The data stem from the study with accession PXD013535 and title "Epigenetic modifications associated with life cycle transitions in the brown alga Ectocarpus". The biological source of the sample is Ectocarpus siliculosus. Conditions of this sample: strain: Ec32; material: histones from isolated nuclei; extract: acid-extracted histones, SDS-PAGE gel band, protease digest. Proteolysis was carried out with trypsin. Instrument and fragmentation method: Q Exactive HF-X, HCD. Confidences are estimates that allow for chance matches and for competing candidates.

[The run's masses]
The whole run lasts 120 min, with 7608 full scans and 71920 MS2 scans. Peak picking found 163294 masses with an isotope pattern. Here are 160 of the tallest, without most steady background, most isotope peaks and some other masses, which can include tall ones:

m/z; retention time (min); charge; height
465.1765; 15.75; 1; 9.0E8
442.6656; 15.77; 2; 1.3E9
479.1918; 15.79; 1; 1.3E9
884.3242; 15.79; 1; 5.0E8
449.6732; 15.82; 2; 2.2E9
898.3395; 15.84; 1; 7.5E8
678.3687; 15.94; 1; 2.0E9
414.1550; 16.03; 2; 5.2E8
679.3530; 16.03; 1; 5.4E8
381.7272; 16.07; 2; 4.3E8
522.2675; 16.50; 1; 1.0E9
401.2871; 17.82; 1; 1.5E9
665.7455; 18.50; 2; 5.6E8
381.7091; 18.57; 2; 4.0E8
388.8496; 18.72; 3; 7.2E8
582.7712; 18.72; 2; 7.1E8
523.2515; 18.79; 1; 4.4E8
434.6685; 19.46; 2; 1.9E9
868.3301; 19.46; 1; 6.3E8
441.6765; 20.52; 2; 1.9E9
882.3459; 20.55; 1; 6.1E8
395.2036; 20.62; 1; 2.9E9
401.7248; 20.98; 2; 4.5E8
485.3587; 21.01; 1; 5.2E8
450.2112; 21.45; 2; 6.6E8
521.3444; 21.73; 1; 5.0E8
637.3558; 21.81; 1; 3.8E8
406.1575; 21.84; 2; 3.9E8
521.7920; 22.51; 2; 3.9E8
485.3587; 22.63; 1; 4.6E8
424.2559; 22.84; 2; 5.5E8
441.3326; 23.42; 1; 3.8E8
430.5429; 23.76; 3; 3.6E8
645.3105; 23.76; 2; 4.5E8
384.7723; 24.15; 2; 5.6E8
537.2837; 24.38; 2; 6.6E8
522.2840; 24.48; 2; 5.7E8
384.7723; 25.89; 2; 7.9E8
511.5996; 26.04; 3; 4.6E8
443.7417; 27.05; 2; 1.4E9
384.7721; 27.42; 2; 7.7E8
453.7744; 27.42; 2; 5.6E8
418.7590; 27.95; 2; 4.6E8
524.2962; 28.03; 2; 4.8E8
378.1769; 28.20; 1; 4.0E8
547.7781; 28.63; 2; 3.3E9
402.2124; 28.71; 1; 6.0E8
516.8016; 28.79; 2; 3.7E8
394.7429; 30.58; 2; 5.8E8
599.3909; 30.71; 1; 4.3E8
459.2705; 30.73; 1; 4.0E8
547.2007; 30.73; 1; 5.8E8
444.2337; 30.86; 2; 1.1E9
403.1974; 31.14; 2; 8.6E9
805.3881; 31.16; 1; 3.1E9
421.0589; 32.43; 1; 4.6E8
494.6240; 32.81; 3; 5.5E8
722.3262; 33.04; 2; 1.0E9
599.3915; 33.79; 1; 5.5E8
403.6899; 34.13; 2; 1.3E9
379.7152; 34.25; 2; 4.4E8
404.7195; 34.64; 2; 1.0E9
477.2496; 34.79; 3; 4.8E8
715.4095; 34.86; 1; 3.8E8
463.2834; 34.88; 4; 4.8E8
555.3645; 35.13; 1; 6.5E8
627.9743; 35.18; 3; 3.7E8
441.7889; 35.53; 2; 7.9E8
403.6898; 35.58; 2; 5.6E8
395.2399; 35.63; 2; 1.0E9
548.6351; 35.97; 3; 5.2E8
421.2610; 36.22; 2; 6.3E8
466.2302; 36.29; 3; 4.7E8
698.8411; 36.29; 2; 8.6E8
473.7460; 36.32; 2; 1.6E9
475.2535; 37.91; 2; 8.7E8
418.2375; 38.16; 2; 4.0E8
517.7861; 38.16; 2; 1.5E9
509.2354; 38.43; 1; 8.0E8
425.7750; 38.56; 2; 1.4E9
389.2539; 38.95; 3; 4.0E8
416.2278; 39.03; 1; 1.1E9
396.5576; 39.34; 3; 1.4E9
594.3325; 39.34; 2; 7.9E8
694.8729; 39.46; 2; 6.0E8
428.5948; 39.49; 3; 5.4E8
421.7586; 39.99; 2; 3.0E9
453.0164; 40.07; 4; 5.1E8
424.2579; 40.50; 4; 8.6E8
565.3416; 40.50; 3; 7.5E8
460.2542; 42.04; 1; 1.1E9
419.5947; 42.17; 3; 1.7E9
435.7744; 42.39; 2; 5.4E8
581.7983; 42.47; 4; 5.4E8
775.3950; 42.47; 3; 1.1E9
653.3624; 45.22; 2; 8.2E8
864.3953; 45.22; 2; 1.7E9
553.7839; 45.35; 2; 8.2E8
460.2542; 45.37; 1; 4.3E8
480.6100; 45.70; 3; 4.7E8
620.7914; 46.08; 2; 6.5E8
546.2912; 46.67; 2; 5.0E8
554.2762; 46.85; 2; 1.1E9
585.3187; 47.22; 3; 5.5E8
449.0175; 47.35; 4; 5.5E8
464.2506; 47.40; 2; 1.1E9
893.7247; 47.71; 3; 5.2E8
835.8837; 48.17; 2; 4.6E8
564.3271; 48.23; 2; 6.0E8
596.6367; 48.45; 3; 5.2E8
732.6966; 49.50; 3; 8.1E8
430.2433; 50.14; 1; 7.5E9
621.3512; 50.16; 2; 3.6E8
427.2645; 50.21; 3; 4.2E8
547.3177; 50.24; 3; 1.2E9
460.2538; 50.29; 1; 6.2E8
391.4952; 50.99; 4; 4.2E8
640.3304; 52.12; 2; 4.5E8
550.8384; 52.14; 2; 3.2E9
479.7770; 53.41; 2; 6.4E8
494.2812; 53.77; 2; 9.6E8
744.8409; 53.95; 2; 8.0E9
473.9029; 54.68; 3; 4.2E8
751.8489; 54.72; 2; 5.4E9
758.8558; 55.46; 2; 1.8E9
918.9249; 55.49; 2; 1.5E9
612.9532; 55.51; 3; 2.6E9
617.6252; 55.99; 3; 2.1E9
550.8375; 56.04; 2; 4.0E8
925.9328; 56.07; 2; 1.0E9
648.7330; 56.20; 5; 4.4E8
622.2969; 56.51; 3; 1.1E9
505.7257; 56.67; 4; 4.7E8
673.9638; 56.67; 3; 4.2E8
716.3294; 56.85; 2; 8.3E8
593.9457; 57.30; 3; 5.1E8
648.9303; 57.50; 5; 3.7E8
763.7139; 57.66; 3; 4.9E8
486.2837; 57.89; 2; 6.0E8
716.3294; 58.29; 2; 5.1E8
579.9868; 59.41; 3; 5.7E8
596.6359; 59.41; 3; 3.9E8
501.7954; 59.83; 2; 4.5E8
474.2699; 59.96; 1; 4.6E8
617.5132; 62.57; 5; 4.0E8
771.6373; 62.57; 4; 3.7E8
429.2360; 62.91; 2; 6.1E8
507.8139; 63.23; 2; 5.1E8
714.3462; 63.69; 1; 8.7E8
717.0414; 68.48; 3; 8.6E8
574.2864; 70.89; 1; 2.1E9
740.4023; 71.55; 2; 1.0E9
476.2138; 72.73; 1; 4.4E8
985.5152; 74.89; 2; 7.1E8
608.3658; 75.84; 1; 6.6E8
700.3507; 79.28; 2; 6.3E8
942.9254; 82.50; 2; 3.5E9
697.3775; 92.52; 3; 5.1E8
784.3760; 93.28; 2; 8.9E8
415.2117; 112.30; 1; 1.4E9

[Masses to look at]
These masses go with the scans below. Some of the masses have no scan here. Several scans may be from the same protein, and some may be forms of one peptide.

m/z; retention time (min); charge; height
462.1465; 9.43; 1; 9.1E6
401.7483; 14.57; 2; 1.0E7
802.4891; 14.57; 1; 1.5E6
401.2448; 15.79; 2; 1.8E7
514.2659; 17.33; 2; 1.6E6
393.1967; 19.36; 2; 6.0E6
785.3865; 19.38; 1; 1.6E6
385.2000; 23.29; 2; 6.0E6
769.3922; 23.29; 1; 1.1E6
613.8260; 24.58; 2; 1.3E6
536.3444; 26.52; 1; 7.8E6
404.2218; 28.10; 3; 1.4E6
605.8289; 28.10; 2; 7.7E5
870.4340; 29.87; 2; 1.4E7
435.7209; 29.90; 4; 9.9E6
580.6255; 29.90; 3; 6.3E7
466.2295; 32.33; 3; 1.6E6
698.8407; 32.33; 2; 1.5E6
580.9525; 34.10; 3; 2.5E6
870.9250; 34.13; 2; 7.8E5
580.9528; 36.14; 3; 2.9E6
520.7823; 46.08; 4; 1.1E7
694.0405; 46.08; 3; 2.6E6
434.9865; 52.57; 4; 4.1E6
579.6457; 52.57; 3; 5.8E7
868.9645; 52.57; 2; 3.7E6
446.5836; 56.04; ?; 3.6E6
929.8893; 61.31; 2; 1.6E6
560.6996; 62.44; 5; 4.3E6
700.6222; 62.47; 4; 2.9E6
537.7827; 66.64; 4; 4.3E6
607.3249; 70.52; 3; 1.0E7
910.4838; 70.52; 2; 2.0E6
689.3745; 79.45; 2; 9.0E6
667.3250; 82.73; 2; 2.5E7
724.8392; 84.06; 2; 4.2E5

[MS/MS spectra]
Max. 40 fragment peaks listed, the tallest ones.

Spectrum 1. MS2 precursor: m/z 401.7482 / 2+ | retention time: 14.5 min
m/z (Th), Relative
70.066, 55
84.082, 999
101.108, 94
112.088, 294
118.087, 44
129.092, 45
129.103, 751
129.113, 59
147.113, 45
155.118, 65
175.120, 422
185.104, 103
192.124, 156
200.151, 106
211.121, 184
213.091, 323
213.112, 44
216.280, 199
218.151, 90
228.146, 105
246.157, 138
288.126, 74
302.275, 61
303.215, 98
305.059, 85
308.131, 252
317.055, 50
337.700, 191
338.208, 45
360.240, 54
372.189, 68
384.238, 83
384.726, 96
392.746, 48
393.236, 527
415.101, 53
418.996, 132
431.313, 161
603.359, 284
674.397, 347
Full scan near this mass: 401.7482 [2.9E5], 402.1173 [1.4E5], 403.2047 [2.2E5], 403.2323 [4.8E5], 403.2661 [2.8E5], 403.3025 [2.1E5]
Candidate peptides: {"KAGDKKR": "85%", "something unlisted": "15%"}
Source protein: Histone H2B (Esi_0037_0094, D7FWI8)
Ion assignments: 84.082 [Imm-K-17] | 101.108 [a1] | 112.088 [Imm-R-17] | 129.113 [Imm-R] | 175.120 [y1] | 303.215 [y2] | 337.700 [y6^2] | 372.189 [b4] | 392.746 [prec-18^2] | 393.236 [prec-17^2] | 431.313 [y3] | 603.359 [y5] | 674.397 [y6]

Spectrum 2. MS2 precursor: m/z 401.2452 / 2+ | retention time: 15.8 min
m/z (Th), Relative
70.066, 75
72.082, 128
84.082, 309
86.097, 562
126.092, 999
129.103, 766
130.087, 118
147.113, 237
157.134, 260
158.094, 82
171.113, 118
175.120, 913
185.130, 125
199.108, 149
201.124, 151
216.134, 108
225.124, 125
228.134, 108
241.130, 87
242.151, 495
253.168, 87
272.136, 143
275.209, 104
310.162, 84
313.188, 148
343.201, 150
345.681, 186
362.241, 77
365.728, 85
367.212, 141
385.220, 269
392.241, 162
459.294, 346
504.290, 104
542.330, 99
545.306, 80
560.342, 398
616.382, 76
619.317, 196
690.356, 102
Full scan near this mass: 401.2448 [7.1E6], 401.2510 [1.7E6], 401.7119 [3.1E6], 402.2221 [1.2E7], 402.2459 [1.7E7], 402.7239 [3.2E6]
Candidate peptides: {"(ac)-AKTPSKK": "75%", "AK(ac)TPSKK": "25%"}
Too few site-determining ions to place the modification firmly.
Source protein: Histone H2B (Esi_0037_0094, D7FWI8)
Ion assignments (best match): 70.066 [Imm-P] | 84.082 [Imm-K-17] | 129.103 [y1-18] | 130.087 [y1-17] | 147.113 [y1] | 225.124 [b2-17] | 242.151 [b2] | 275.209 [y2] | 313.188 [internal PSK] | 343.201 [b3] | 362.241 [y3] | 392.241 [prec-18^2] | 459.294 [y4] | 542.330 [y5-18] | 560.342 [y5]

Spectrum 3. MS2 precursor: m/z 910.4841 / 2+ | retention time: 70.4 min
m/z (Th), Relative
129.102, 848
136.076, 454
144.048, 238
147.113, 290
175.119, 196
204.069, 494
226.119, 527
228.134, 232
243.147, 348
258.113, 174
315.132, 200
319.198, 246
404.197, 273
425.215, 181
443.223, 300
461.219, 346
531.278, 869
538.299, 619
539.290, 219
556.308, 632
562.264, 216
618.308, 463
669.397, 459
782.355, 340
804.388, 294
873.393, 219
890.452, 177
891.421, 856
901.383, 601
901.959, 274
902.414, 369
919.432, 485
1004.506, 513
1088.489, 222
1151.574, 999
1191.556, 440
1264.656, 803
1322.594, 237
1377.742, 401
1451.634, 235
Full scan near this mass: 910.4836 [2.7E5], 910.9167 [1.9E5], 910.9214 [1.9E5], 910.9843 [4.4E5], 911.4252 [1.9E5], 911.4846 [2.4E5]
Candidate peptides: {"EANKLIFISWSPDTAK": "99%"}
Source protein: ADF-H domain-containing protein (Esi_0349_0021, D7FYP5)
Ion assignments: 129.102 [y1-18] | 147.113 [y1] | 243.147 [internal NK] | 315.132 [b3] | 319.198 [y3] | 425.215 [b4-18] | 443.223 [b4] | 531.278 [y5] | 538.299 [b5-18] | 556.308 [b5] | 618.308 [y6] | 669.397 [b6] | 804.388 [y7] | 891.421 [y8] | 1004.506 [y9] | 1151.574 [y10] | 1264.656 [y11] | 1377.742 [y12]

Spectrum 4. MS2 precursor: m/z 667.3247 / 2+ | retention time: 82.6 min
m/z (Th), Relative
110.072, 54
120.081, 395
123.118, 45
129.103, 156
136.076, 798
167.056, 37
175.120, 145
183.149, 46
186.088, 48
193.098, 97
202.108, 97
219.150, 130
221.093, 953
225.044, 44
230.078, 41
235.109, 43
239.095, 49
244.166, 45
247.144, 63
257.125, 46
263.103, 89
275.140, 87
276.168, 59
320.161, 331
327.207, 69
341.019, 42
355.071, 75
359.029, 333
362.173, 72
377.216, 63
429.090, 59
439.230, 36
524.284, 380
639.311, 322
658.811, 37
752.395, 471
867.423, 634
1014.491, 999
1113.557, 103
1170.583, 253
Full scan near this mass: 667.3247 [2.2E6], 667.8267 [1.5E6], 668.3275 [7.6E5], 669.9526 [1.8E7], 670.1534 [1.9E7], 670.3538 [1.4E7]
Candidate peptides: {"YGVFDLDFTTR": "99%"}
Source protein: ADF-H domain-containing protein (Esi_0349_0021, D7FYP5)
Ion assignments: 120.081 [Imm-F] | 136.076 [Imm-Y] | 175.120 [y1] | 193.098 [a2] | 219.150 [internal VF-28] | 221.093 [b2] | 235.109 [internal FD-28] | 247.144 [internal VF] | 263.103 [internal FD] | 276.168 [y2] | 320.161 [b3] | 362.173 [internal VFD] | 377.216 [y3] | 524.284 [y4] | 639.311 [y5] | 658.811 [prec-17^2] | 752.395 [y6] | 867.423 [y7] | 1014.491 [y8] | 1113.557 [y9] | 1170.583 [y10]

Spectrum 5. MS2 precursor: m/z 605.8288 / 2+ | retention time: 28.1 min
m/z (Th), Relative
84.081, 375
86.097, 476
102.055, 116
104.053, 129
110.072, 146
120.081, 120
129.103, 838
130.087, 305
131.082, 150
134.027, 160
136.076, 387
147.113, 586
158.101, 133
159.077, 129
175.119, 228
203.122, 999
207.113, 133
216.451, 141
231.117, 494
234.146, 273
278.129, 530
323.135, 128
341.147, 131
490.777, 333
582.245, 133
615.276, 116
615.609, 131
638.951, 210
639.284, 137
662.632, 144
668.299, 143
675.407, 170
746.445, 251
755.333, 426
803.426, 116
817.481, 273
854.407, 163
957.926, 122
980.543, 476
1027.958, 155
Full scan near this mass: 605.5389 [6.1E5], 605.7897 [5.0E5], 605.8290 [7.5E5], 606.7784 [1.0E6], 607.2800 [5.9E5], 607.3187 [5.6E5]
Candidate peptides: {"MVYAASKEAIK": "99%"}
Source protein: ADF-H domain-containing protein (Esi_0349_0021, D7FYP5)
Ion assignments: 84.081 [Imm-K-17] | 86.097 [Imm-L/I] | 102.055 [Imm-E] | 104.053 [Imm-M] | 129.103 [y1-18] | 130.087 [y1-17] | 131.082 [internal AS-28] | 136.076 [Imm-Y] | 147.113 [y1] | 159.077 [internal AS] | 203.122 [a2] | 231.117 [b2] | 490.777 [y9^2] | 675.407 [y6] | 746.445 [y7] | 817.481 [y8] | 980.543 [y9]

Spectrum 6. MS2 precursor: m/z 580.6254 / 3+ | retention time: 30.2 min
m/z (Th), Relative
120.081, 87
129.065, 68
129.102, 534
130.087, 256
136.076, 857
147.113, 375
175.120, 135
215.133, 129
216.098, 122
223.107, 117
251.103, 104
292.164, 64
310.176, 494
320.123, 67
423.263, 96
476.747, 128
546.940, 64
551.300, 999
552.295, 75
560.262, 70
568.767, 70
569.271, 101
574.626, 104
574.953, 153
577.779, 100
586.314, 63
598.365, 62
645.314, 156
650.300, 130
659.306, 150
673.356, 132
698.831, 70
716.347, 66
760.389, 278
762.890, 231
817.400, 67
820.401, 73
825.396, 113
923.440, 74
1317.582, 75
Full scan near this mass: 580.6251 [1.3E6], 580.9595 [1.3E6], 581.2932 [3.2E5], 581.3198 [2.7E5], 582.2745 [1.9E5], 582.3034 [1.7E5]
Candidate peptides: {"TNKRTESYSSYIYK": "99%"}
Source protein: Histone H2B (Esi_0037_0094, D7FWI8)
Ion assignments: 129.102 [y1-18] | 130.087 [y1-17] | 136.076 [Imm-Y] | 147.113 [y1] | 216.098 [b2] | 223.107 [internal SY-28] | 251.103 [internal SY] | 292.164 [b5-18^2] | 310.176 [y2] | 423.263 [y3] | 546.940 [y13^3] | 568.767 [b10-18^2] | 574.626 [prec-18^3] | 574.953 [prec-17^3] | 577.779 [b10^2] | 650.300 [b11-18^2] | 659.306 [b11^2] | 673.356 [y5] | 698.831 [y11^2] | 760.389 [y6] | 762.890 [y12^2] | 923.440 [y7]

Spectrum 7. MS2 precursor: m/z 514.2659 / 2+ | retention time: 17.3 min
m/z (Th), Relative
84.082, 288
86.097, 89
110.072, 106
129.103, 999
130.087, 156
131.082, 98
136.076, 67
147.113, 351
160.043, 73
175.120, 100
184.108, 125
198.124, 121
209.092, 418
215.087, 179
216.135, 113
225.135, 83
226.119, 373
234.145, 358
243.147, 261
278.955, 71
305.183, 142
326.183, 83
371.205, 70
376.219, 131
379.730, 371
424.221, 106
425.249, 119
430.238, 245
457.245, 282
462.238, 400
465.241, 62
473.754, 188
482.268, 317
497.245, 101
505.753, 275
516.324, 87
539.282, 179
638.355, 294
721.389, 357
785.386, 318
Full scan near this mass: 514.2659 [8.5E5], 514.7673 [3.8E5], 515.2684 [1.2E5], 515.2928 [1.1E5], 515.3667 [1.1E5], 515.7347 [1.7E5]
Candidate peptides: {"NKM(ox)VYAASK": "99%"}
Source protein: ADF-H domain-containing protein (Esi_0349_0021, D7FYP5)
Ion assignments: 84.082 [Imm-K-17] | 129.103 [y1-18] | 130.087 [y1-17] | 136.076 [Imm-Y] | 147.113 [y1] | 216.135 [y2-18] | 225.135 [b2-18] | 226.119 [b2-17] | 234.145 [y2] | 243.147 [b2] | 305.183 [y3] | 326.183 [b3-64] | 376.219 [y4] | 425.249 [b4-64] | 457.245 [y8^2] | 482.268 [prec-64^2] | 505.753 [prec-17^2] | 539.282 [y5] | 638.355 [y6] | 721.389 [y7-64] | 785.386 [y7]

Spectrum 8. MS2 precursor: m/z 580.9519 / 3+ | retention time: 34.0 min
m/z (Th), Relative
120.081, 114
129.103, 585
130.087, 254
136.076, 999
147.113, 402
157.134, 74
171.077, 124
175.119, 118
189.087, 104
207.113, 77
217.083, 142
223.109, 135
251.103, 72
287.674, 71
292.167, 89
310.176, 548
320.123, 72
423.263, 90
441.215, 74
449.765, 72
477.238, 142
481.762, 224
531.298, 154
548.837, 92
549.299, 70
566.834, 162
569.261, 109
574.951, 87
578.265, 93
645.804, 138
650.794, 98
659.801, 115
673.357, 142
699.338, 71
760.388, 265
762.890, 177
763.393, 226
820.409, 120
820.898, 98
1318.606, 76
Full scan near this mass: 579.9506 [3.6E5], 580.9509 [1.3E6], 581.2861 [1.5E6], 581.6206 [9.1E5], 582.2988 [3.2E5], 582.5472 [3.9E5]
Against scan 6, this peptide measures about 0.98 Da heavier. Shared peaks include scan 6's y1, y2, y3, y5, y6 and y12^2. Shifted by that mass, divided by the ion's charge: scan 6's b2 to 217.083, b10^2 to 578.265, b11^2 to 659.801.
Candidate peptides: {"TN(deam)KRTESYSSYIYK": "98%"}
Source protein: Histone H2B (Esi_0037_0094, D7FWI8)
Ion assignments: 129.103 [y1-18] | 130.087 [y1-17] | 136.076 [Imm-Y] | 147.113 [y1] | 189.087 [a2] | 217.083 [b2] | 223.109 [internal SY-28] | 251.103 [internal SY] | 292.167 [y2-18] | 310.176 [y2] | 423.263 [y3] | 569.261 [b10-18^2] | 574.951 [prec-18^3] | 578.265 [b10^2] | 650.794 [b11-18^2] | 659.801 [b11^2] | 673.357 [y5] | 760.388 [y6] | 762.890 [y12^2] | 763.393 [y12^2+i] | 820.409 [y13^2] | 1318.606 [b11]

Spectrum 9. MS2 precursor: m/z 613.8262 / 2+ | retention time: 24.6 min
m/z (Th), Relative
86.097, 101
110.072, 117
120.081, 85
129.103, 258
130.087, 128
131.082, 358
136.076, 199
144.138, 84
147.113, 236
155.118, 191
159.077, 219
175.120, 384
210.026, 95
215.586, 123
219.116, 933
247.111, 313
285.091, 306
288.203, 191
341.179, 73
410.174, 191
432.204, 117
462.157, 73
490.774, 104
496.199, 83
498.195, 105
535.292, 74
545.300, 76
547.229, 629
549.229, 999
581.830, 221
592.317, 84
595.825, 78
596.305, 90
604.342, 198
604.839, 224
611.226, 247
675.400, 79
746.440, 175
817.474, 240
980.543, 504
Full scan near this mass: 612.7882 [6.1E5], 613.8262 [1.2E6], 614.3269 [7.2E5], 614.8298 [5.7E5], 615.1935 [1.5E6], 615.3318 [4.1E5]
Compared with scan 5, the neutral mass is about 15.99 Da heavier. The peaks in common include that scan's y1, y6, y7, y8, y9 and y9^2. Moved by the same mass: scan 5's b2 to 247.111.
Candidate peptides: {"M(ox)VYAASKEAIK": "99%"}
Source protein: ADF-H domain-containing protein (Esi_0349_0021, D7FYP5)
Ion assignments: 86.097 [Imm-L/I] | 129.103 [y1-18] | 130.087 [y1-17] | 136.076 [Imm-Y] | 147.113 [y1] | 219.116 [a2] | 247.111 [b2] | 410.174 [b3] | 490.774 [y9^2] | 581.830 [prec-64^2] | 675.400 [y6] | 746.440 [y7] | 817.474 [y8] | 980.543 [y9]

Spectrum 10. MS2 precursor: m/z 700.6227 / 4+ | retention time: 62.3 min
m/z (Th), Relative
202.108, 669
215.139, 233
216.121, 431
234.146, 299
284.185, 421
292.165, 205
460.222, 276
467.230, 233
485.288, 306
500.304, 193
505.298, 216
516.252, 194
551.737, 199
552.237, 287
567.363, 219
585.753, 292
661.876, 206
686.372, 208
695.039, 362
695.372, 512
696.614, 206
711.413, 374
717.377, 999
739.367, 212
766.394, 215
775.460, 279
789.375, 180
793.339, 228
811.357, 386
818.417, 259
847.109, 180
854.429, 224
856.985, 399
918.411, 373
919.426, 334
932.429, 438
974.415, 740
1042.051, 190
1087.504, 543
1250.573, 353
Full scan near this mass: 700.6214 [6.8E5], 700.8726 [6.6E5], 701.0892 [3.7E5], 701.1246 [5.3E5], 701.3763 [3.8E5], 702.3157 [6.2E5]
Candidate peptides: {"RTESYSSYIYKVLKQVHPDTGISK": "90%"}
Source protein: Histone H2B (Esi_0037_0094, D7FWI8)
Ion assignments: 234.146 [y2] | 292.165 [internal YK] | 460.222 [b11^3] | 505.298 [y5] | 661.876 [y12^2] | 695.039 [b17^3] | 695.372 [b17^3+i] | 711.413 [y13^2] | 717.377 [y7] | 739.367 [b12^2] | 775.460 [y14^2] | 793.339 [b7-18] | 811.357 [b7] | 818.417 [b21^3] | 854.429 [y8] | 856.985 [y15^2] | 974.415 [b8] | 1042.051 [b17^2] | 1087.504 [b9] | 1250.573 [b10]

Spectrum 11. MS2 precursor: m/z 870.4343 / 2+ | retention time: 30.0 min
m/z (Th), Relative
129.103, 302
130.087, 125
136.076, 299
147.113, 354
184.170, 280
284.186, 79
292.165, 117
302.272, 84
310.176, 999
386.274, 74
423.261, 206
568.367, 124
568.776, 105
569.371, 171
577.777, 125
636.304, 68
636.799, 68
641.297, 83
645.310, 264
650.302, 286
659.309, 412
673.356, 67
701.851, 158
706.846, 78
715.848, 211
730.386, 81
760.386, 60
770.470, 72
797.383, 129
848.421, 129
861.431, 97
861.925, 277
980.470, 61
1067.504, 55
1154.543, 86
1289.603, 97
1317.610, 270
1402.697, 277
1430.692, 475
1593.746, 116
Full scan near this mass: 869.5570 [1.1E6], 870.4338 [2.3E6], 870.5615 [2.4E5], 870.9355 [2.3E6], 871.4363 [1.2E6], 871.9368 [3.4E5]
Same neutral mass as scan 6, in a different charge state and at about the same time. Recurring here: that scan's b10^2, b11^2, y1, y2, y3, y5 and y6.
Candidate peptides: {"TNKRTESYSSYIYK": "99%"}
Source protein: Histone H2B (Esi_0037_0094, D7FWI8)
Ion assignments: 129.103 [y1-18] | 130.087 [y1-17] | 136.076 [Imm-Y] | 147.113 [y1] | 292.165 [y2-18] | 310.176 [y2] | 423.261 [y3] | 568.776 [b10-18^2] | 577.777 [b10^2] | 650.302 [b11-18^2] | 659.309 [b11^2] | 673.356 [y5] | 706.846 [b12-18^2] | 715.848 [b12^2] | 730.386 [b6] | 760.386 [y6] | 797.383 [b13^2] | 861.431 [prec-18^2] | 861.925 [prec-17^2] | 980.470 [b8] | 1067.504 [b9] | 1154.543 [b10] | 1317.610 [b11] | 1402.697 [a12] | 1430.692 [b12] | 1593.746 [b13]

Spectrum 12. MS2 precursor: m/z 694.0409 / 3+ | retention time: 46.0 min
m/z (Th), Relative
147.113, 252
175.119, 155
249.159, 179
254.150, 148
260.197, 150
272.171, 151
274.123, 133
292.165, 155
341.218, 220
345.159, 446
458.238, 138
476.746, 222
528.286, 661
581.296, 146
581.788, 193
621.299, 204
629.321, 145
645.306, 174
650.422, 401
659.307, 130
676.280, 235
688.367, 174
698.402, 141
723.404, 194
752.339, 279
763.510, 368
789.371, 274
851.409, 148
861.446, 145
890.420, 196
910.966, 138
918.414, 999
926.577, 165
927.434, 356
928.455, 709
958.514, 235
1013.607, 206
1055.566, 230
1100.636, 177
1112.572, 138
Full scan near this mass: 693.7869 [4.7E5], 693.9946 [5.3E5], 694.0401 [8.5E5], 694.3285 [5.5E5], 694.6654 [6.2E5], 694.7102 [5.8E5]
Against scan 6, the neutral mass is about 340.25 Da heavier. Recurring here: that scan's b11^2 and y1. Shifted by that mass: scan 6's y2 to 650.422 (y5 here), y3 to 763.510 (y6 here), y5 to 1013.607 (y8 here), y6 to 1100.636 (y9 here).
Candidate peptides: {"TNKRTESYSSYIYKVLK": "90%"}
Source protein: Histone H2B (Esi_0037_0094, D7FWI8)
Ion assignments: 147.113 [y1] | 260.197 [y2] | 650.422 [y5] | 659.307 [b11^2] | 688.367 [prec-17^3] | 763.510 [y6] | 910.966 [b15^2] | 926.577 [y7] | 1013.607 [y8] | 1100.636 [y9]
Looks chimeric with: MDDSSVMYGEPR (2+), giving 175.119 [y1] | 272.171 [y2] | 458.238 [y4] | 621.299 [y5] | 752.339 [y6] | 851.409 [y7]

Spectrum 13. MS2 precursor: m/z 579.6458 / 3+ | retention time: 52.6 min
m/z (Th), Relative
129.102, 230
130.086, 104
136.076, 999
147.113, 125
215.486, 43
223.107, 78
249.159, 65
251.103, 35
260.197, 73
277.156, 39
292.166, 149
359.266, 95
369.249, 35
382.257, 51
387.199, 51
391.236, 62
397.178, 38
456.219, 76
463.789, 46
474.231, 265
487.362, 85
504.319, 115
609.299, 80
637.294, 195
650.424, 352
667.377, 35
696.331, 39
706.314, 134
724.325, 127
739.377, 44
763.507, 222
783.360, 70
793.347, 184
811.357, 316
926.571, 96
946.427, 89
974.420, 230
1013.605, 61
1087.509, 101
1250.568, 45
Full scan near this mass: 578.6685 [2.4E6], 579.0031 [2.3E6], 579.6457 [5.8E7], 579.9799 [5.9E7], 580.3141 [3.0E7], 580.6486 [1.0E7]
Against scan 12, this peptide measures about 343.19 Da lighter. The peaks in common include scan 12's y1, y2, y5, y6, y7 and y8. Shifted by that mass, divided by the ion's charge: that scan's b15^2 to 739.377 (b12^2 here).
Candidate peptides: {"RTESYSSYIYKVLK": "99%"}
Source protein: Histone H2B (Esi_0037_0094, D7FWI8)
Ion assignments: 129.102 [y1-18] | 130.086 [y1-17] | 136.076 [Imm-Y] | 147.113 [y1] | 223.107 [internal SY-28] | 249.159 [internal YI-28] | 251.103 [internal SY] | 260.197 [y2] | 277.156 [internal YI] | 292.166 [internal YK] | 359.266 [y3] | 382.257 [y6^2] | 387.199 [b3] | 391.236 [internal YKV] | 397.178 [b7-18^2] | 456.219 [b4-18] | 463.789 [y7^2] | 474.231 [b4] | 487.362 [y4] | 504.319 [internal IYKV] | 609.299 [a5] | 637.294 [b5] | 650.424 [y5] | 696.331 [a6] | 706.314 [b6-18] | 724.325 [b6] | 739.377 [b12^2] | 763.507 [y6] | 783.360 [a7] | 793.347 [b7-18] | 811.357 [b7] | 926.571 [y7] | 946.427 [a8] | 974.420 [b8] | 1013.605 [y8] | 1087.509 [b9] | 1250.568 [b10]

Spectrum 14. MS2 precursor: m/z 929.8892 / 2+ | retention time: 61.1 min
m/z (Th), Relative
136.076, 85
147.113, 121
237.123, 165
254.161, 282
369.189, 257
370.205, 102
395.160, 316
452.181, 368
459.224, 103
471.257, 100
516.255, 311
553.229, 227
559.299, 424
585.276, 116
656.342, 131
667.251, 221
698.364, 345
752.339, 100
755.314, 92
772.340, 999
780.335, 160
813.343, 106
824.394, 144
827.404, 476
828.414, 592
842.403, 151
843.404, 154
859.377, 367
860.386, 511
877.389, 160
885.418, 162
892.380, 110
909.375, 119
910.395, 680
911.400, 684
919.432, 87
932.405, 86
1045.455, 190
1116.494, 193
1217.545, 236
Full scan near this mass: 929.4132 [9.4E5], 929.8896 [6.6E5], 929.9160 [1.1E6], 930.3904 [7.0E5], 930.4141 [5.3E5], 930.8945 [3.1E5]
Candidate peptides: {"TYDDFTAC(cam)LPPNEC(cam)R": "90%"}
Source protein: ADF-H domain-containing protein (Esi_0349_0021, D7FYP5)
Ion assignments: 136.076 [Imm-Y] | 237.123 [a2] | 755.314 [y6-17] | 772.340 [y6] | 885.418 [y7] | 1045.455 [y8] | 1116.494 [y9] | 1217.545 [y10]

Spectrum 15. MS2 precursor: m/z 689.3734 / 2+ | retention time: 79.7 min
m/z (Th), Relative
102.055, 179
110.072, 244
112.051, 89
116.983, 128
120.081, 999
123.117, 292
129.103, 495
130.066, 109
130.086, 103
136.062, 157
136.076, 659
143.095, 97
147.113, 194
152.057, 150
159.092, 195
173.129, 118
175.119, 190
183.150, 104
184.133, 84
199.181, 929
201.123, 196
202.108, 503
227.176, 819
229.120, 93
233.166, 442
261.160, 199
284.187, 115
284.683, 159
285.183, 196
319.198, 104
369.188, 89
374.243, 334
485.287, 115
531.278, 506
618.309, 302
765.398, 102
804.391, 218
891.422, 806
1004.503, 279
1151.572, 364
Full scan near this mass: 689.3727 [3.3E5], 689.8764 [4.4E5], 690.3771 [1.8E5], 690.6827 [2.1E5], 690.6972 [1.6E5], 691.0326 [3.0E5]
Compared with scan 3, the neutral mass is about 442.22 Da lighter. Recurring here: scan 3's y1, y3, y5, y6, y7, y8, y9 and y10. Moved by the same mass: scan 3's b6 to 227.176 (b2 here).
Candidate peptides: {"LIFISWSPDTAK": "99%"}
Source protein: ADF-H domain-containing protein (Esi_0349_0021, D7FYP5)
Ion assignments: 120.081 [Imm-F] | 129.103 [y1-18] | 130.086 [y1-17] | 147.113 [y1] | 159.092 [Imm-W] | 199.181 [a2] | 201.123 [y2-17] | 227.176 [b2] | 233.166 [internal IF-28] | 261.160 [internal IF] | 319.198 [y3] | 374.243 [b3] | 531.278 [y5] | 618.309 [y6] | 804.391 [y7] | 891.422 [y8] | 1004.503 [y9] | 1151.572 [y10]

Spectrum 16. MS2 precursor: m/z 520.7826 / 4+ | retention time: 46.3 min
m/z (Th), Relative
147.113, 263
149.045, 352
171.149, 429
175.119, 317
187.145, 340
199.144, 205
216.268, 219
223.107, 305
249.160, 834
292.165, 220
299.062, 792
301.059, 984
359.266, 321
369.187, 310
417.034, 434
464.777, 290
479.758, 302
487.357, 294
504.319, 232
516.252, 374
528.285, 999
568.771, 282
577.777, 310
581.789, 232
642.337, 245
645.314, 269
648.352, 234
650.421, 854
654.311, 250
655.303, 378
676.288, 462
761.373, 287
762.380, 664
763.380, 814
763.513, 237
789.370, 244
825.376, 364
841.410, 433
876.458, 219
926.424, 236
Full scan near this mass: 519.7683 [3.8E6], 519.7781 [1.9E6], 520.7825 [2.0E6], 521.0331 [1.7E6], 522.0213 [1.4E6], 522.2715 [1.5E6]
The same neutral mass as scan 12, at another charge and at about the same time. Shared peaks include that scan's y1, y5 and y6.
Candidate peptides: {"TNKRTESYSSYIYKVLK": "90%"}
Source protein: Histone H2B (Esi_0037_0094, D7FWI8)
Ion assignments: 147.113 [y1] | 292.165 [b5-18^2] | 359.266 [y3] | 487.357 [y4] | 568.771 [b10-18^2] | 577.777 [b10^2] | 650.421 [y5] | 763.513 [y6]

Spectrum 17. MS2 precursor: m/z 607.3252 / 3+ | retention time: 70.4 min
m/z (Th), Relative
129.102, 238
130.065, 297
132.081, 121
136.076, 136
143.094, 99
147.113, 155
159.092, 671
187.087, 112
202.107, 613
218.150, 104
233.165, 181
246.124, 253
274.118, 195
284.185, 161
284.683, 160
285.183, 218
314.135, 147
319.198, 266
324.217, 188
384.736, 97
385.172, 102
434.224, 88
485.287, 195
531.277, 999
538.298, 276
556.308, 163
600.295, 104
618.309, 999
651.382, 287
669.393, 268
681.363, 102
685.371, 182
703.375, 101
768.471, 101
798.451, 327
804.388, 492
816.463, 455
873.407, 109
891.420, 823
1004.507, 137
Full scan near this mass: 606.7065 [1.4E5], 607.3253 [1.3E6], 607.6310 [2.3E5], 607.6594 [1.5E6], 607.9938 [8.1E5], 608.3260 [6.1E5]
The same neutral mass as scan 3, in a different charge state and at about the same time. Shared peaks include scan 3's b6, y1, y3, y5, y6, y7, y8 and y9.
Candidate peptides: {"EANKLIFISWSPDTAK": "99%"}
Source protein: ADF-H domain-containing protein (Esi_0349_0021, D7FYP5)
Ion assignments: 129.102 [y1-18] | 147.113 [y1] | 159.092 [Imm-W] | 218.150 [y2] | 246.124 [internal SW-28] | 274.118 [internal SW] | 314.135 [internal PDT] | 319.198 [y3] | 385.172 [internal PDTA] | 434.224 [y4] | 531.277 [y5] | 538.298 [b5-18] | 556.308 [b5] | 600.295 [y6-18] | 618.309 [y6] | 651.382 [b6-18] | 669.393 [b6] | 798.451 [b7-18] | 804.388 [y7] | 816.463 [b7] | 873.407 [y8-18] | 891.420 [y8] | 1004.507 [y9]

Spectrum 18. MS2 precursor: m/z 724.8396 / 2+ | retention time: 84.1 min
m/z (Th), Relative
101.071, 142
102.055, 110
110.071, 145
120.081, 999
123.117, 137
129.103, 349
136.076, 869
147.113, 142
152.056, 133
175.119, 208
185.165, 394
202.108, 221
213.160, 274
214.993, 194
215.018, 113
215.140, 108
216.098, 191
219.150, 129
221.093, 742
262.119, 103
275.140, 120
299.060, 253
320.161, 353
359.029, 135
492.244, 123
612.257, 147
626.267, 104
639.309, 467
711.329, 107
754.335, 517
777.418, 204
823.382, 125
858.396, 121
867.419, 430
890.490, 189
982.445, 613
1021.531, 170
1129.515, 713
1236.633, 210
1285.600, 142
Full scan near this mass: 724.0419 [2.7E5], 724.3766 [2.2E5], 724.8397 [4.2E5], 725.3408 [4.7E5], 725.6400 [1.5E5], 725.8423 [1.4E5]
Against scan 4, this peptide measures about 115.03 Da heavier. Shared peaks include that scan's b2 and b3. Moved by the same mass: scan 4's y3 to 492.244 (y4 here), y4 to 639.309 (y5 here), y5 to 754.335 (y6 here), y6 to 867.419 (y7 here), y7 to 982.445 (y8 here).
Candidate peptides: {"YGVFDLDFTTRD": "99%"}
Source protein: ADF-H domain-containing protein (Esi_0349_0021, D7FYP5)
Ion assignments: 120.081 [Imm-F] | 136.076 [Imm-Y] | 221.093 [b2] | 320.161 [b3] | 492.244 [y4] | 639.309 [y5] | 754.335 [y6] | 867.419 [y7] | 982.445 [y8] | 1129.515 [y9] | 1285.600 [y11]

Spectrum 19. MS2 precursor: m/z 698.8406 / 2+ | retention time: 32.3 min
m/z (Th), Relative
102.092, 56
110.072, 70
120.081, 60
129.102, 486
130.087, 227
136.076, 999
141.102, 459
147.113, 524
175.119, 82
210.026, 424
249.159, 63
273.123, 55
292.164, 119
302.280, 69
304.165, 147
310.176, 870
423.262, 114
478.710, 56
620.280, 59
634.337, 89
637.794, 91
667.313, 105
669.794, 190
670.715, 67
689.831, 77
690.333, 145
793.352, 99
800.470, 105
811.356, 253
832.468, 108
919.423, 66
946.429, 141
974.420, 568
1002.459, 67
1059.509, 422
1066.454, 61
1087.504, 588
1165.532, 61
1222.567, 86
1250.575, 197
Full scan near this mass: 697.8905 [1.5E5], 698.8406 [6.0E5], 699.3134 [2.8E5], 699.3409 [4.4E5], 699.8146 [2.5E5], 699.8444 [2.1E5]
Compared with scan 13, this peptide measures about 340.25 Da lighter. Shared peaks include scan 13's b7, b8, b9, b10 and y1. Moved by the same mass: that scan's y5 to 310.176 (y2 here), y6 to 423.262 (y3 here).
Candidate peptides: {"RTESYSSYIYK": "90%"}
Source protein: Histone H2B (Esi_0037_0094, D7FWI8)
Ion assignments: 129.102 [y1-18] | 130.087 [y1-17] | 136.076 [Imm-Y] | 147.113 [y1] | 292.164 [y2-18] | 310.176 [y2] | 423.262 [y3] | 478.710 [b8-18^2] | 689.831 [prec-18^2] | 690.333 [prec-17^2] | 793.352 [b7-18] | 811.356 [b7] | 946.429 [a8] | 974.420 [b8] | 1059.509 [a9] | 1087.504 [b9] | 1222.567 [y10-18] | 1250.575 [b10]

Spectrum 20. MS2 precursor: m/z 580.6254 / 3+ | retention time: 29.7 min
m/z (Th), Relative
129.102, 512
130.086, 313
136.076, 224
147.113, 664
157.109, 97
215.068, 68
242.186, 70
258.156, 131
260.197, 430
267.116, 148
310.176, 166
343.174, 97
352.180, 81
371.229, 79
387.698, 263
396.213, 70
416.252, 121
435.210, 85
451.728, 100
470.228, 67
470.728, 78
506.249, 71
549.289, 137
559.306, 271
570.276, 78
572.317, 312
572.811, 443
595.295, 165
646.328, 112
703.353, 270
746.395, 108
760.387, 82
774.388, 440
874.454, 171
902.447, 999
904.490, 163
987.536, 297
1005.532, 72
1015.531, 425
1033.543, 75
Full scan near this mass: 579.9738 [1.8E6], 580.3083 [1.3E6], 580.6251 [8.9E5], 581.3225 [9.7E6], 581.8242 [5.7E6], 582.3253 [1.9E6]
Same precursor as scan 6 and at about the same time. The peaks in common include that scan's y1, y2 and y6.
Candidate peptides: {"TNKRTESYSSYIYK": "90%"}
Source protein: Histone H2B (Esi_0037_0094, D7FWI8)
Ion assignments: 129.102 [y1-18] | 130.086 [y1-17] | 136.076 [Imm-Y] | 147.113 [y1] | 310.176 [y2] | 570.276 [y9^2] | 760.387 [y6]

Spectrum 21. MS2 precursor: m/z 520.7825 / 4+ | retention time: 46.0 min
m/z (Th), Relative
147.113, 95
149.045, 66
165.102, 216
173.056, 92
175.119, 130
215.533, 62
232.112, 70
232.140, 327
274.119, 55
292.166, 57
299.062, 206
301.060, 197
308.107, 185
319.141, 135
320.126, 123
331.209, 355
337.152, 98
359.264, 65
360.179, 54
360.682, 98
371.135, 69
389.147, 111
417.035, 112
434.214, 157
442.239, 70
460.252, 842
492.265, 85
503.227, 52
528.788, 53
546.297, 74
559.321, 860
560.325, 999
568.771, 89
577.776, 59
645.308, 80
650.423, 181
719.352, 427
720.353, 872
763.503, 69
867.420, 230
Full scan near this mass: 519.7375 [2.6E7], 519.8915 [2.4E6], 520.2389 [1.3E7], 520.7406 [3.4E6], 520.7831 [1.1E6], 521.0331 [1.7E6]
Same neutral mass as scan 12, in a different charge state and at about the same time. Recurring here: that scan's y1, y5 and y6.
Candidate peptides: {"TNKRTESYSSYIYKVLK": "90%"}
Source protein: Histone H2B (Esi_0037_0094, D7FWI8)
Ion assignments: 147.113 [y1] | 292.166 [b5-18^2] | 359.264 [y3] | 568.771 [b10-18^2] | 577.776 [b10^2] | 650.423 [y5] | 763.503 [y6]
Looks chimeric with: GDFC(cam)VEVGR (2+), giving 173.056 [b2] | 175.119 [y1] | 232.140 [y2] | 320.126 [b3] | 331.209 [y3] | 460.252 [y4] | 559.321 [y5] | 719.352 [y6]

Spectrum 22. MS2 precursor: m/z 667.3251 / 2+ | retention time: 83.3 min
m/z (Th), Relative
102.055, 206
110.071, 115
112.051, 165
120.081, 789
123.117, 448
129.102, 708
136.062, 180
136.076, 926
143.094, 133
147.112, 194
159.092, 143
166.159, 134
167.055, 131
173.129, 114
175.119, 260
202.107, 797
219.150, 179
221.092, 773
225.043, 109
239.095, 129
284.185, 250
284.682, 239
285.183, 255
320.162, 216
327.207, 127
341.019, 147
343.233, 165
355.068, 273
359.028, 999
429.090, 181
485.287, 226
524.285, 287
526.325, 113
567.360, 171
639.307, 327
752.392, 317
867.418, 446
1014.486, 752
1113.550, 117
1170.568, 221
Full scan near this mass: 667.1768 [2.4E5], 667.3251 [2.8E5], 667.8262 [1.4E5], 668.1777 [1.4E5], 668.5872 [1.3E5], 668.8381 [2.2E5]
The same precursor as scan 4. Recurring here: that scan's y1, y4, y5, y6, y7, y8, y9 and y10.
Candidate peptides: {"YGVFDLDFTTR": "99%"}
Source protein: ADF-H domain-containing protein (Esi_0349_0021, D7FYP5)
Ion assignments: 120.081 [Imm-F] | 136.076 [Imm-Y] | 175.119 [y1] | 221.092 [b2] | 320.162 [b3] | 524.285 [y4] | 639.307 [y5] | 752.392 [y6] | 867.418 [y7] | 1014.486 [y8] | 1113.550 [y9] | 1170.568 [y10]

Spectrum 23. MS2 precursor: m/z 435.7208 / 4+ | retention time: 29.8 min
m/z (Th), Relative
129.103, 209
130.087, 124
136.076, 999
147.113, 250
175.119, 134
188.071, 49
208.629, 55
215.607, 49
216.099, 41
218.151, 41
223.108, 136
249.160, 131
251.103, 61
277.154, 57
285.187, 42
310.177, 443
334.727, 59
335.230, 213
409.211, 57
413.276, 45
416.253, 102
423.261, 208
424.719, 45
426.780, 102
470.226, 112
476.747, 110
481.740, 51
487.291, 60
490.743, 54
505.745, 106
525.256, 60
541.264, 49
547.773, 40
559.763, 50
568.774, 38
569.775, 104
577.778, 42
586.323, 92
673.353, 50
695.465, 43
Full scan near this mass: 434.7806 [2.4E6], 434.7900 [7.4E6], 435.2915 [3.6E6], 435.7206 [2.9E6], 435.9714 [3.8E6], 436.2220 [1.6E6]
The same neutral mass as scan 11, in a different charge state and at about the same time. Shared peaks include scan 11's b10^2, y1, y2, y3 and y5.
Candidate peptides: {"TNKRTESYSSYIYK": "99%"}
Source protein: Histone H2B (Esi_0037_0094, D7FWI8)
Ion assignments: 129.103 [y1-18] | 130.087 [y1-17] | 136.076 [Imm-Y] | 147.113 [y1] | 216.099 [b2] | 223.108 [internal SY-28] | 249.160 [internal YI-28] | 251.103 [internal SY] | 277.154 [internal YI] | 310.177 [y2] | 409.211 [b7^2] | 423.261 [y3] | 481.740 [b8-18^2] | 490.743 [b8^2] | 505.745 [y8^2] | 525.256 [b9-18^2] | 568.774 [b10-18^2] | 577.778 [b10^2] | 586.323 [y4] | 673.353 [y5]

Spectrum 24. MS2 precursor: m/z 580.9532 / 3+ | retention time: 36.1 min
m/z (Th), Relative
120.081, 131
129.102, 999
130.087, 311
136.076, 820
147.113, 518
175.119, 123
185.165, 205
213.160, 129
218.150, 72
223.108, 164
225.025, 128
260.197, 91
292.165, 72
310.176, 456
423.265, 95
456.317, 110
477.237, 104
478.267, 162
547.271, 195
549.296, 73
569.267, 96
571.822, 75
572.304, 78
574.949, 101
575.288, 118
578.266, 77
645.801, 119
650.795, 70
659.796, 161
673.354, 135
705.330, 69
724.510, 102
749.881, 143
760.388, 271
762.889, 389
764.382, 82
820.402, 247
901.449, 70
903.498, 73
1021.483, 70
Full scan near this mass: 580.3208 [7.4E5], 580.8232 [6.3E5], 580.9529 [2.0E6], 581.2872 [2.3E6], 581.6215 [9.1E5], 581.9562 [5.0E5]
Same precursor as scan 8, but 2 min later. Recurring here: scan 8's b11^2, y1, y2, y3, y5, y6, y12^2 and y13^2.
Candidate peptides: {"TN(deam)KRTESYSSYIYK": "99%"}
Source protein: Histone H2B (Esi_0037_0094, D7FWI8)
Ion assignments: 129.102 [y1-18] | 130.087 [y1-17] | 136.076 [Imm-Y] | 147.113 [y1] | 292.165 [y2-18] | 310.176 [y2] | 423.265 [y3] | 547.271 [y13^3] | 569.267 [b10-18^2] | 574.949 [prec-18^3] | 575.288 [prec-18^3+i] | 578.266 [b10^2] | 650.795 [b11-18^2] | 659.796 [b11^2] | 673.354 [y5] | 760.388 [y6] | 762.889 [y12^2] | 820.402 [y13^2]

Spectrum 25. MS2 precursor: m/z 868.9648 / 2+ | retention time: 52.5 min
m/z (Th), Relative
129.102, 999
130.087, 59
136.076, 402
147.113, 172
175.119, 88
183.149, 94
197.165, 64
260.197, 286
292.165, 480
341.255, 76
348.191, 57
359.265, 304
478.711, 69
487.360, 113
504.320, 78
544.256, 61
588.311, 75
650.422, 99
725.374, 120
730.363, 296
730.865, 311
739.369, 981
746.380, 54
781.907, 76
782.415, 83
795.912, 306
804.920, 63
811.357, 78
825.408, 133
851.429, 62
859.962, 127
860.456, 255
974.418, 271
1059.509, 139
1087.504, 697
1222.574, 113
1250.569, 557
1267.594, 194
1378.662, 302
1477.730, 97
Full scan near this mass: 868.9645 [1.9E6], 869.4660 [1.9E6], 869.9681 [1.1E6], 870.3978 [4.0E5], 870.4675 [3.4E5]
Same neutral mass as scan 13, at another charge and at about the same time. Shared peaks include that scan's b9, b10, b12^2, y1, y2, y3, y4 and y5.
Candidate peptides: {"RTESYSSYIYKVLK": "99%"}
Source protein: Histone H2B (Esi_0037_0094, D7FWI8)
Ion assignments: 129.102 [y1-18] | 130.087 [y1-17] | 136.076 [Imm-Y] | 147.113 [y1] | 260.197 [y2] | 292.165 [internal YK] | 341.255 [y3-18] | 359.265 [y3] | 478.711 [b8-18^2] | 487.360 [y4] | 504.320 [internal IYKV] | 544.256 [b9^2] | 650.422 [y5] | 730.363 [b12-18^2] | 730.865 [b12-18^2+i] | 739.369 [b12^2] | 781.907 [y13-18^2] | 782.415 [y13-18^2+i] | 795.912 [b13^2] | 811.357 [b7] | 859.962 [prec-18^2] | 860.456 [prec-17^2] | 974.418 [b8] | 1059.509 [a9] | 1087.504 [b9] | 1222.574 [a10] | 1250.569 [b10] | 1378.662 [b11] | 1477.730 [b12]

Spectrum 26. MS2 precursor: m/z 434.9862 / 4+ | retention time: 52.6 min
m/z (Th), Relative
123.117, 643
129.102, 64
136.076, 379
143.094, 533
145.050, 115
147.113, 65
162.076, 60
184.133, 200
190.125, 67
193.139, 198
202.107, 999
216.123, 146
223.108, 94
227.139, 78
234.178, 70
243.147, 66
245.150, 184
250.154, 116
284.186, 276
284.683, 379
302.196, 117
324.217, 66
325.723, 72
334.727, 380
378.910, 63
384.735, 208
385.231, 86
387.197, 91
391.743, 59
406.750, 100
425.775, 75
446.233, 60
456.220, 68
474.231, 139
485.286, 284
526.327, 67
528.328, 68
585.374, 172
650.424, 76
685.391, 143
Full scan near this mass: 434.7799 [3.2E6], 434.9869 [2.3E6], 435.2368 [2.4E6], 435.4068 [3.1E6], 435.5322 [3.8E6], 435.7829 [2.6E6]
The same neutral mass as scan 13, in a different charge state and at about the same time. Recurring here: scan 13's b3, b4, y1 and y5.
Candidate peptides: {"RTESYSSYIYKVLK": "90%"}
Source protein: Histone H2B (Esi_0037_0094, D7FWI8)
Ion assignments: 129.102 [y1-18] | 136.076 [Imm-Y] | 147.113 [y1] | 387.197 [b3] | 446.233 [a4] | 456.220 [b4-18] | 474.231 [b4] | 650.424 [y5]

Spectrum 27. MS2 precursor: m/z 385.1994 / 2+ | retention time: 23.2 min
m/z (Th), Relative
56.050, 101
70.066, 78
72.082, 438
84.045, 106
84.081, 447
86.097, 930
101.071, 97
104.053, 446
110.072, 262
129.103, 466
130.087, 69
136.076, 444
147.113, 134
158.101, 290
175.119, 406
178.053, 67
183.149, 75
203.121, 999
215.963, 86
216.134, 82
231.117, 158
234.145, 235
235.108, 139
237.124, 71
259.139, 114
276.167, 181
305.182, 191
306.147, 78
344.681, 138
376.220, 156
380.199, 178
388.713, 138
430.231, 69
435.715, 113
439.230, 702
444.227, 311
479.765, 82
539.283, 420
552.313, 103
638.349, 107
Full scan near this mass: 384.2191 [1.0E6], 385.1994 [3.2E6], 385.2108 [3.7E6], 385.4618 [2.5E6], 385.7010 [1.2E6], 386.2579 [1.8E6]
Against scan 5, this peptide measures about 441.26 Da lighter. Shared peaks include scan 5's b2 and y1. Moved by the same mass: that scan's y6 to 234.145 (y2 here), y7 to 305.182 (y3 here), y8 to 376.220 (y4 here), y9 to 539.283 (y5 here).
Candidate peptides: {"MVYAASK": "95%"}
Source protein: ADF-H domain-containing protein (Esi_0349_0021, D7FYP5)
Ion assignments: 72.082 [Imm-V] | 84.081 [Imm-K-17] | 104.053 [Imm-M] | 129.103 [y1-18] | 130.087 [y1-17] | 136.076 [Imm-Y] | 147.113 [y1] | 203.121 [a2] | 216.134 [y2-18] | 231.117 [b2] | 234.145 [y2] | 305.182 [y3] | 306.147 [internal YAA] | 376.220 [y4] | 539.283 [y5] | 638.349 [y6]

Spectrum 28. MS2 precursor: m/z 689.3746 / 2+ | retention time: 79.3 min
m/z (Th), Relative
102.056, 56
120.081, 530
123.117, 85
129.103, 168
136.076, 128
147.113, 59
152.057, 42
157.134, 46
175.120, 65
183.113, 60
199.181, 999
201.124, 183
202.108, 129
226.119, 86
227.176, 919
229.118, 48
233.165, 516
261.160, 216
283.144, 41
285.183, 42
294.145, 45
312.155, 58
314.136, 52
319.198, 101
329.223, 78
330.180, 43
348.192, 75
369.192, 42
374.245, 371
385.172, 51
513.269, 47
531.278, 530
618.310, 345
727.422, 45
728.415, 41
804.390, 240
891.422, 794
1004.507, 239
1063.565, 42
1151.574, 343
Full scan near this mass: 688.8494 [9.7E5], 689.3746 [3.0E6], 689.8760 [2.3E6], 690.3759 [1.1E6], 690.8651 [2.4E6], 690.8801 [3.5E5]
Same precursor as scan 15 and at about the same time. Shared peaks include that scan's y1, y3, y5, y6, y7, y8, y9 and y10.
Candidate peptides: {"LIFISWSPDTAK": "99%"}
Source protein: ADF-H domain-containing protein (Esi_0349_0021, D7FYP5)
Ion assignments: 120.081 [Imm-F] | 129.103 [y1-18] | 147.113 [y1] | 199.181 [a2] | 201.124 [y2-17] | 227.176 [b2] | 233.165 [internal IF-28] | 261.160 [internal IF] | 314.136 [internal PDT] | 319.198 [y3] | 330.180 [internal FIS-18] | 348.192 [internal FIS] | 374.245 [b3] | 385.172 [internal PDTA] | 513.269 [y5-18] | 531.278 [y5] | 618.310 [y6] | 804.390 [y7] | 891.422 [y8] | 1004.507 [y9] | 1151.574 [y10]

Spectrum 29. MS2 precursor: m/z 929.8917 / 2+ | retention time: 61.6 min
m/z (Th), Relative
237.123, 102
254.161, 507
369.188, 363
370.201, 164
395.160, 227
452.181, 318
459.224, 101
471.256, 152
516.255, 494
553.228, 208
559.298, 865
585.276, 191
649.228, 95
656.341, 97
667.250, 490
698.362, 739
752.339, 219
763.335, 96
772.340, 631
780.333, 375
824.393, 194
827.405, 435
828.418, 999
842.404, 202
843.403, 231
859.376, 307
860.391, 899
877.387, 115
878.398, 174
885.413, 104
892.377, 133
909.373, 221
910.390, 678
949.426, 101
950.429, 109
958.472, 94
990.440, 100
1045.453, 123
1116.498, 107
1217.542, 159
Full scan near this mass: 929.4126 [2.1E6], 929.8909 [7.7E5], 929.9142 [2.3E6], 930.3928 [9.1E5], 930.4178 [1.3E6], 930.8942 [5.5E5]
Same precursor as scan 14 and at about the same time. The peaks in common include scan 14's y6, y7, y8, y9 and y10.
Candidate peptides: {"TYDDFTAC(cam)LPPNEC(cam)R": "90%"}
Source protein: ADF-H domain-containing protein (Esi_0349_0021, D7FYP5)
Ion assignments: 237.123 [a2] | 772.340 [y6] | 885.413 [y7] | 1045.453 [y8] | 1116.498 [y9] | 1217.542 [y10]

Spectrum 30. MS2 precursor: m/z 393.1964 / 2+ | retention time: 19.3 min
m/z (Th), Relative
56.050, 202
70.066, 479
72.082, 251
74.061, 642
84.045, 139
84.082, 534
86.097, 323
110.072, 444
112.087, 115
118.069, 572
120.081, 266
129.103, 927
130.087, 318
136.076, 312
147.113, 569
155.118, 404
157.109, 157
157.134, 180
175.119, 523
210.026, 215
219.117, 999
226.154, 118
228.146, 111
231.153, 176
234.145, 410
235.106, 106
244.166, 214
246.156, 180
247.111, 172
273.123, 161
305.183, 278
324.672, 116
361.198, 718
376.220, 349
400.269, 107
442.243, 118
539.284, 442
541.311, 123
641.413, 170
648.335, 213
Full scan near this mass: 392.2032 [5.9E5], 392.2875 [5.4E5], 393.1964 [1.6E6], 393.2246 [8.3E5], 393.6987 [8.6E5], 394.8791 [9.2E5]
Relative to scan 27, the neutral mass is about 15.99 Da heavier. Recurring here: scan 27's y1, y2, y3, y4 and y5. Shifted by that mass: scan 27's b2 to 247.111.
Candidate peptides: {"M(ox)VYAASK": "90%"}
Source protein: ADF-H domain-containing protein (Esi_0349_0021, D7FYP5)
Ion assignments: 72.082 [Imm-V] | 84.082 [Imm-K-17] | 129.103 [y1-18] | 130.087 [y1-17] | 136.076 [Imm-Y] | 147.113 [y1] | 219.117 [a2] | 234.145 [y2] | 247.111 [b2] | 305.183 [y3] | 361.198 [prec-64^2] | 376.220 [y4] | 539.284 [y5]

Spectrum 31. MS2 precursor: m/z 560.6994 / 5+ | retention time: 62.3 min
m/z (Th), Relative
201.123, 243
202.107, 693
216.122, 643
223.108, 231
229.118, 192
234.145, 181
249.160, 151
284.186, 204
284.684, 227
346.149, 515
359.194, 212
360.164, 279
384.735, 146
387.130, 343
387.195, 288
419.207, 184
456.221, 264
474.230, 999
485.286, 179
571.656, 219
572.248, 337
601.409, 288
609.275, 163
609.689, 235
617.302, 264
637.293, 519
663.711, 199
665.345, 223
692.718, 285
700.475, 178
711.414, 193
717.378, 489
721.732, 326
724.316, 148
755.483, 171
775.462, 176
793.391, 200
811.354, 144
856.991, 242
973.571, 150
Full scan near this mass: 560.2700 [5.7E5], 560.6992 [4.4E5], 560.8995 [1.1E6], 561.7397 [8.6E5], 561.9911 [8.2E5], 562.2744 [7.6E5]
Same neutral mass as scan 10, in a different charge state and at about the same time. The peaks in common include scan 10's b7, y2, y7, y13^2, y14^2 and y15^2.
Candidate peptides: {"RTESYSSYIYKVLKQVHPDTGISK": "90%"}
Source protein: Histone H2B (Esi_0037_0094, D7FWI8)
Ion assignments: 201.123 [internal IS] | 234.145 [y2] | 359.194 [y7^2] | 387.195 [b3] | 419.207 [y8-17^2] | 456.221 [b4-18] | 474.230 [b4] | 571.656 [y15^3] | 637.293 [b5] | 663.711 [y17^3] | 692.718 [y18^3] | 711.414 [y13^2] | 717.378 [y7] | 721.732 [y19^3] | 724.316 [b6] | 775.462 [y14^2] | 811.354 [b7] | 856.991 [y15^2]

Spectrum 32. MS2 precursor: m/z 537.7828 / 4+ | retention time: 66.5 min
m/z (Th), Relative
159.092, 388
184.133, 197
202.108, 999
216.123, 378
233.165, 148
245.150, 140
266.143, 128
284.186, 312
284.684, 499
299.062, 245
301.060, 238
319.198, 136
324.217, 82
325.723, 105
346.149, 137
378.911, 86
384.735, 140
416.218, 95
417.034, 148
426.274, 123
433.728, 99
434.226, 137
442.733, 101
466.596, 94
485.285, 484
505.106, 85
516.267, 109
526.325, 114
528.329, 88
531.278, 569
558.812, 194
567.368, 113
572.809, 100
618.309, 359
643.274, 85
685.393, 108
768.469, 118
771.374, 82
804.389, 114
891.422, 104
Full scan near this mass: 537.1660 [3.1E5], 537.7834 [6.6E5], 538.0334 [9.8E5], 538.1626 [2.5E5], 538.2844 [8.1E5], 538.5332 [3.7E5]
Against scan 17, this peptide measures about 328.15 Da heavier. Shared peaks include that scan's y3, y4, y5, y6, y7 and y8.
Candidate peptides: {"DGREANKLIFISWSPDTAK": "99%"}
Source protein: ADF-H domain-containing protein (Esi_0349_0021, D7FYP5)
Ion assignments: 159.092 [Imm-W] | 266.143 [y5^2] | 319.198 [y3] | 416.218 [y4-18] | 433.728 [b8-18^2] | 434.226 [y4] | 442.733 [b8^2] | 531.278 [y5] | 572.809 [b10^2] | 618.309 [y6] | 643.274 [b6] | 771.374 [b7] | 804.389 [y7] | 891.422 [y8]

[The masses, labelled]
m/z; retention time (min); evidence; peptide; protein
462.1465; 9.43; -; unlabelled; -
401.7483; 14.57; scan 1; KAGDKKR; Histone H2B (D7FWI8)
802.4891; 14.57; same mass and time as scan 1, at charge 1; KAGDKKR; Histone H2B (D7FWI8)
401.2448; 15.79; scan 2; (ac)-AKTPSKK (site uncertain); Histone H2B (D7FWI8)
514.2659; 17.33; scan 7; NKM(ox)VYAASK; ADF-H domain-containing protein (D7FYP5)
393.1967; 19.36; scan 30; M(ox)VYAASK; ADF-H domain-containing protein (D7FYP5)
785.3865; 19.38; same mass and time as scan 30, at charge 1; M(ox)VYAASK; ADF-H domain-containing protein (D7FYP5)
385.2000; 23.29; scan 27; MVYAASK; ADF-H domain-containing protein (D7FYP5)
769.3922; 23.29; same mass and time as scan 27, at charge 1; MVYAASK; ADF-H domain-containing protein (D7FYP5)
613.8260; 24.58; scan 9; M(ox)VYAASKEAIK; ADF-H domain-containing protein (D7FYP5)
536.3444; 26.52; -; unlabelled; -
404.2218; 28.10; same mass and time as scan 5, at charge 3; MVYAASKEAIK; ADF-H domain-containing protein (D7FYP5)
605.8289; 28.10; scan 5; MVYAASKEAIK; ADF-H domain-containing protein (D7FYP5)
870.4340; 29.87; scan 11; TNKRTESYSSYIYK; Histone H2B (D7FWI8)
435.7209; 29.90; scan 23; TNKRTESYSSYIYK; Histone H2B (D7FWI8)
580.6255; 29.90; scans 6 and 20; TNKRTESYSSYIYK; Histone H2B (D7FWI8)
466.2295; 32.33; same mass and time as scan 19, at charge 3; RTESYSSYIYK; Histone H2B (D7FWI8)
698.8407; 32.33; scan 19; RTESYSSYIYK; Histone H2B (D7FWI8)
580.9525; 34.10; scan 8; TN(deam)KRTESYSSYIYK; Histone H2B (D7FWI8)
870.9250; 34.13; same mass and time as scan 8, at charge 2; TN(deam)KRTESYSSYIYK; Histone H2B (D7FWI8)
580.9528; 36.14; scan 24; TN(deam)KRTESYSSYIYK; Histone H2B (D7FWI8)
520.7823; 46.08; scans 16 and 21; TNKRTESYSSYIYKVLK; Histone H2B (D7FWI8)
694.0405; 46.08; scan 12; TNKRTESYSSYIYKVLK; Histone H2B (D7FWI8)
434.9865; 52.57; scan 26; RTESYSSYIYKVLK; Histone H2B (D7FWI8)
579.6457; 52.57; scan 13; RTESYSSYIYKVLK; Histone H2B (D7FWI8)
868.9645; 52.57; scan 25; RTESYSSYIYKVLK; Histone H2B (D7FWI8)
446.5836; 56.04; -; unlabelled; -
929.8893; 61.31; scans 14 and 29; TYDDFTAC(cam)LPPNEC(cam)R; ADF-H domain-containing protein (D7FYP5)
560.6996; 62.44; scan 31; RTESYSSYIYKVLKQVHPDTGISK; Histone H2B (D7FWI8)
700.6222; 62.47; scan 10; RTESYSSYIYKVLKQVHPDTGISK; Histone H2B (D7FWI8)
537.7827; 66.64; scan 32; DGREANKLIFISWSPDTAK; ADF-H domain-containing protein (D7FYP5)
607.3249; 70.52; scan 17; EANKLIFISWSPDTAK; ADF-H domain-containing protein (D7FYP5)
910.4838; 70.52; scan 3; EANKLIFISWSPDTAK; ADF-H domain-containing protein (D7FYP5)
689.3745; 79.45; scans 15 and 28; LIFISWSPDTAK; ADF-H domain-containing protein (D7FYP5)
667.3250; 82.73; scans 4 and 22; YGVFDLDFTTR; ADF-H domain-containing protein (D7FYP5)
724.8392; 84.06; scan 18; YGVFDLDFTTRD; ADF-H domain-containing protein (D7FYP5)

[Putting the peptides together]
- Scans 1, 2, 6, 8, 10, 11, 12, 13, 16, 19, 20, 21, 23, 24, 25, 26 and 31: 7 peptides of Histone H2B (Esi_0037_0094, D7FWI8). These scans cover residues 2-8 and 15-48 of its 116 residues.
- Scans 3, 4, 5, 7, 9, 14, 15, 17, 18, 22, 27, 28, 29, 30 and 32: 9 peptides of ADF-H domain-containing protein (Esi_0349_0021, D7FYP5). These scans cover residues 51-95 and 98-110 of its 140 residues.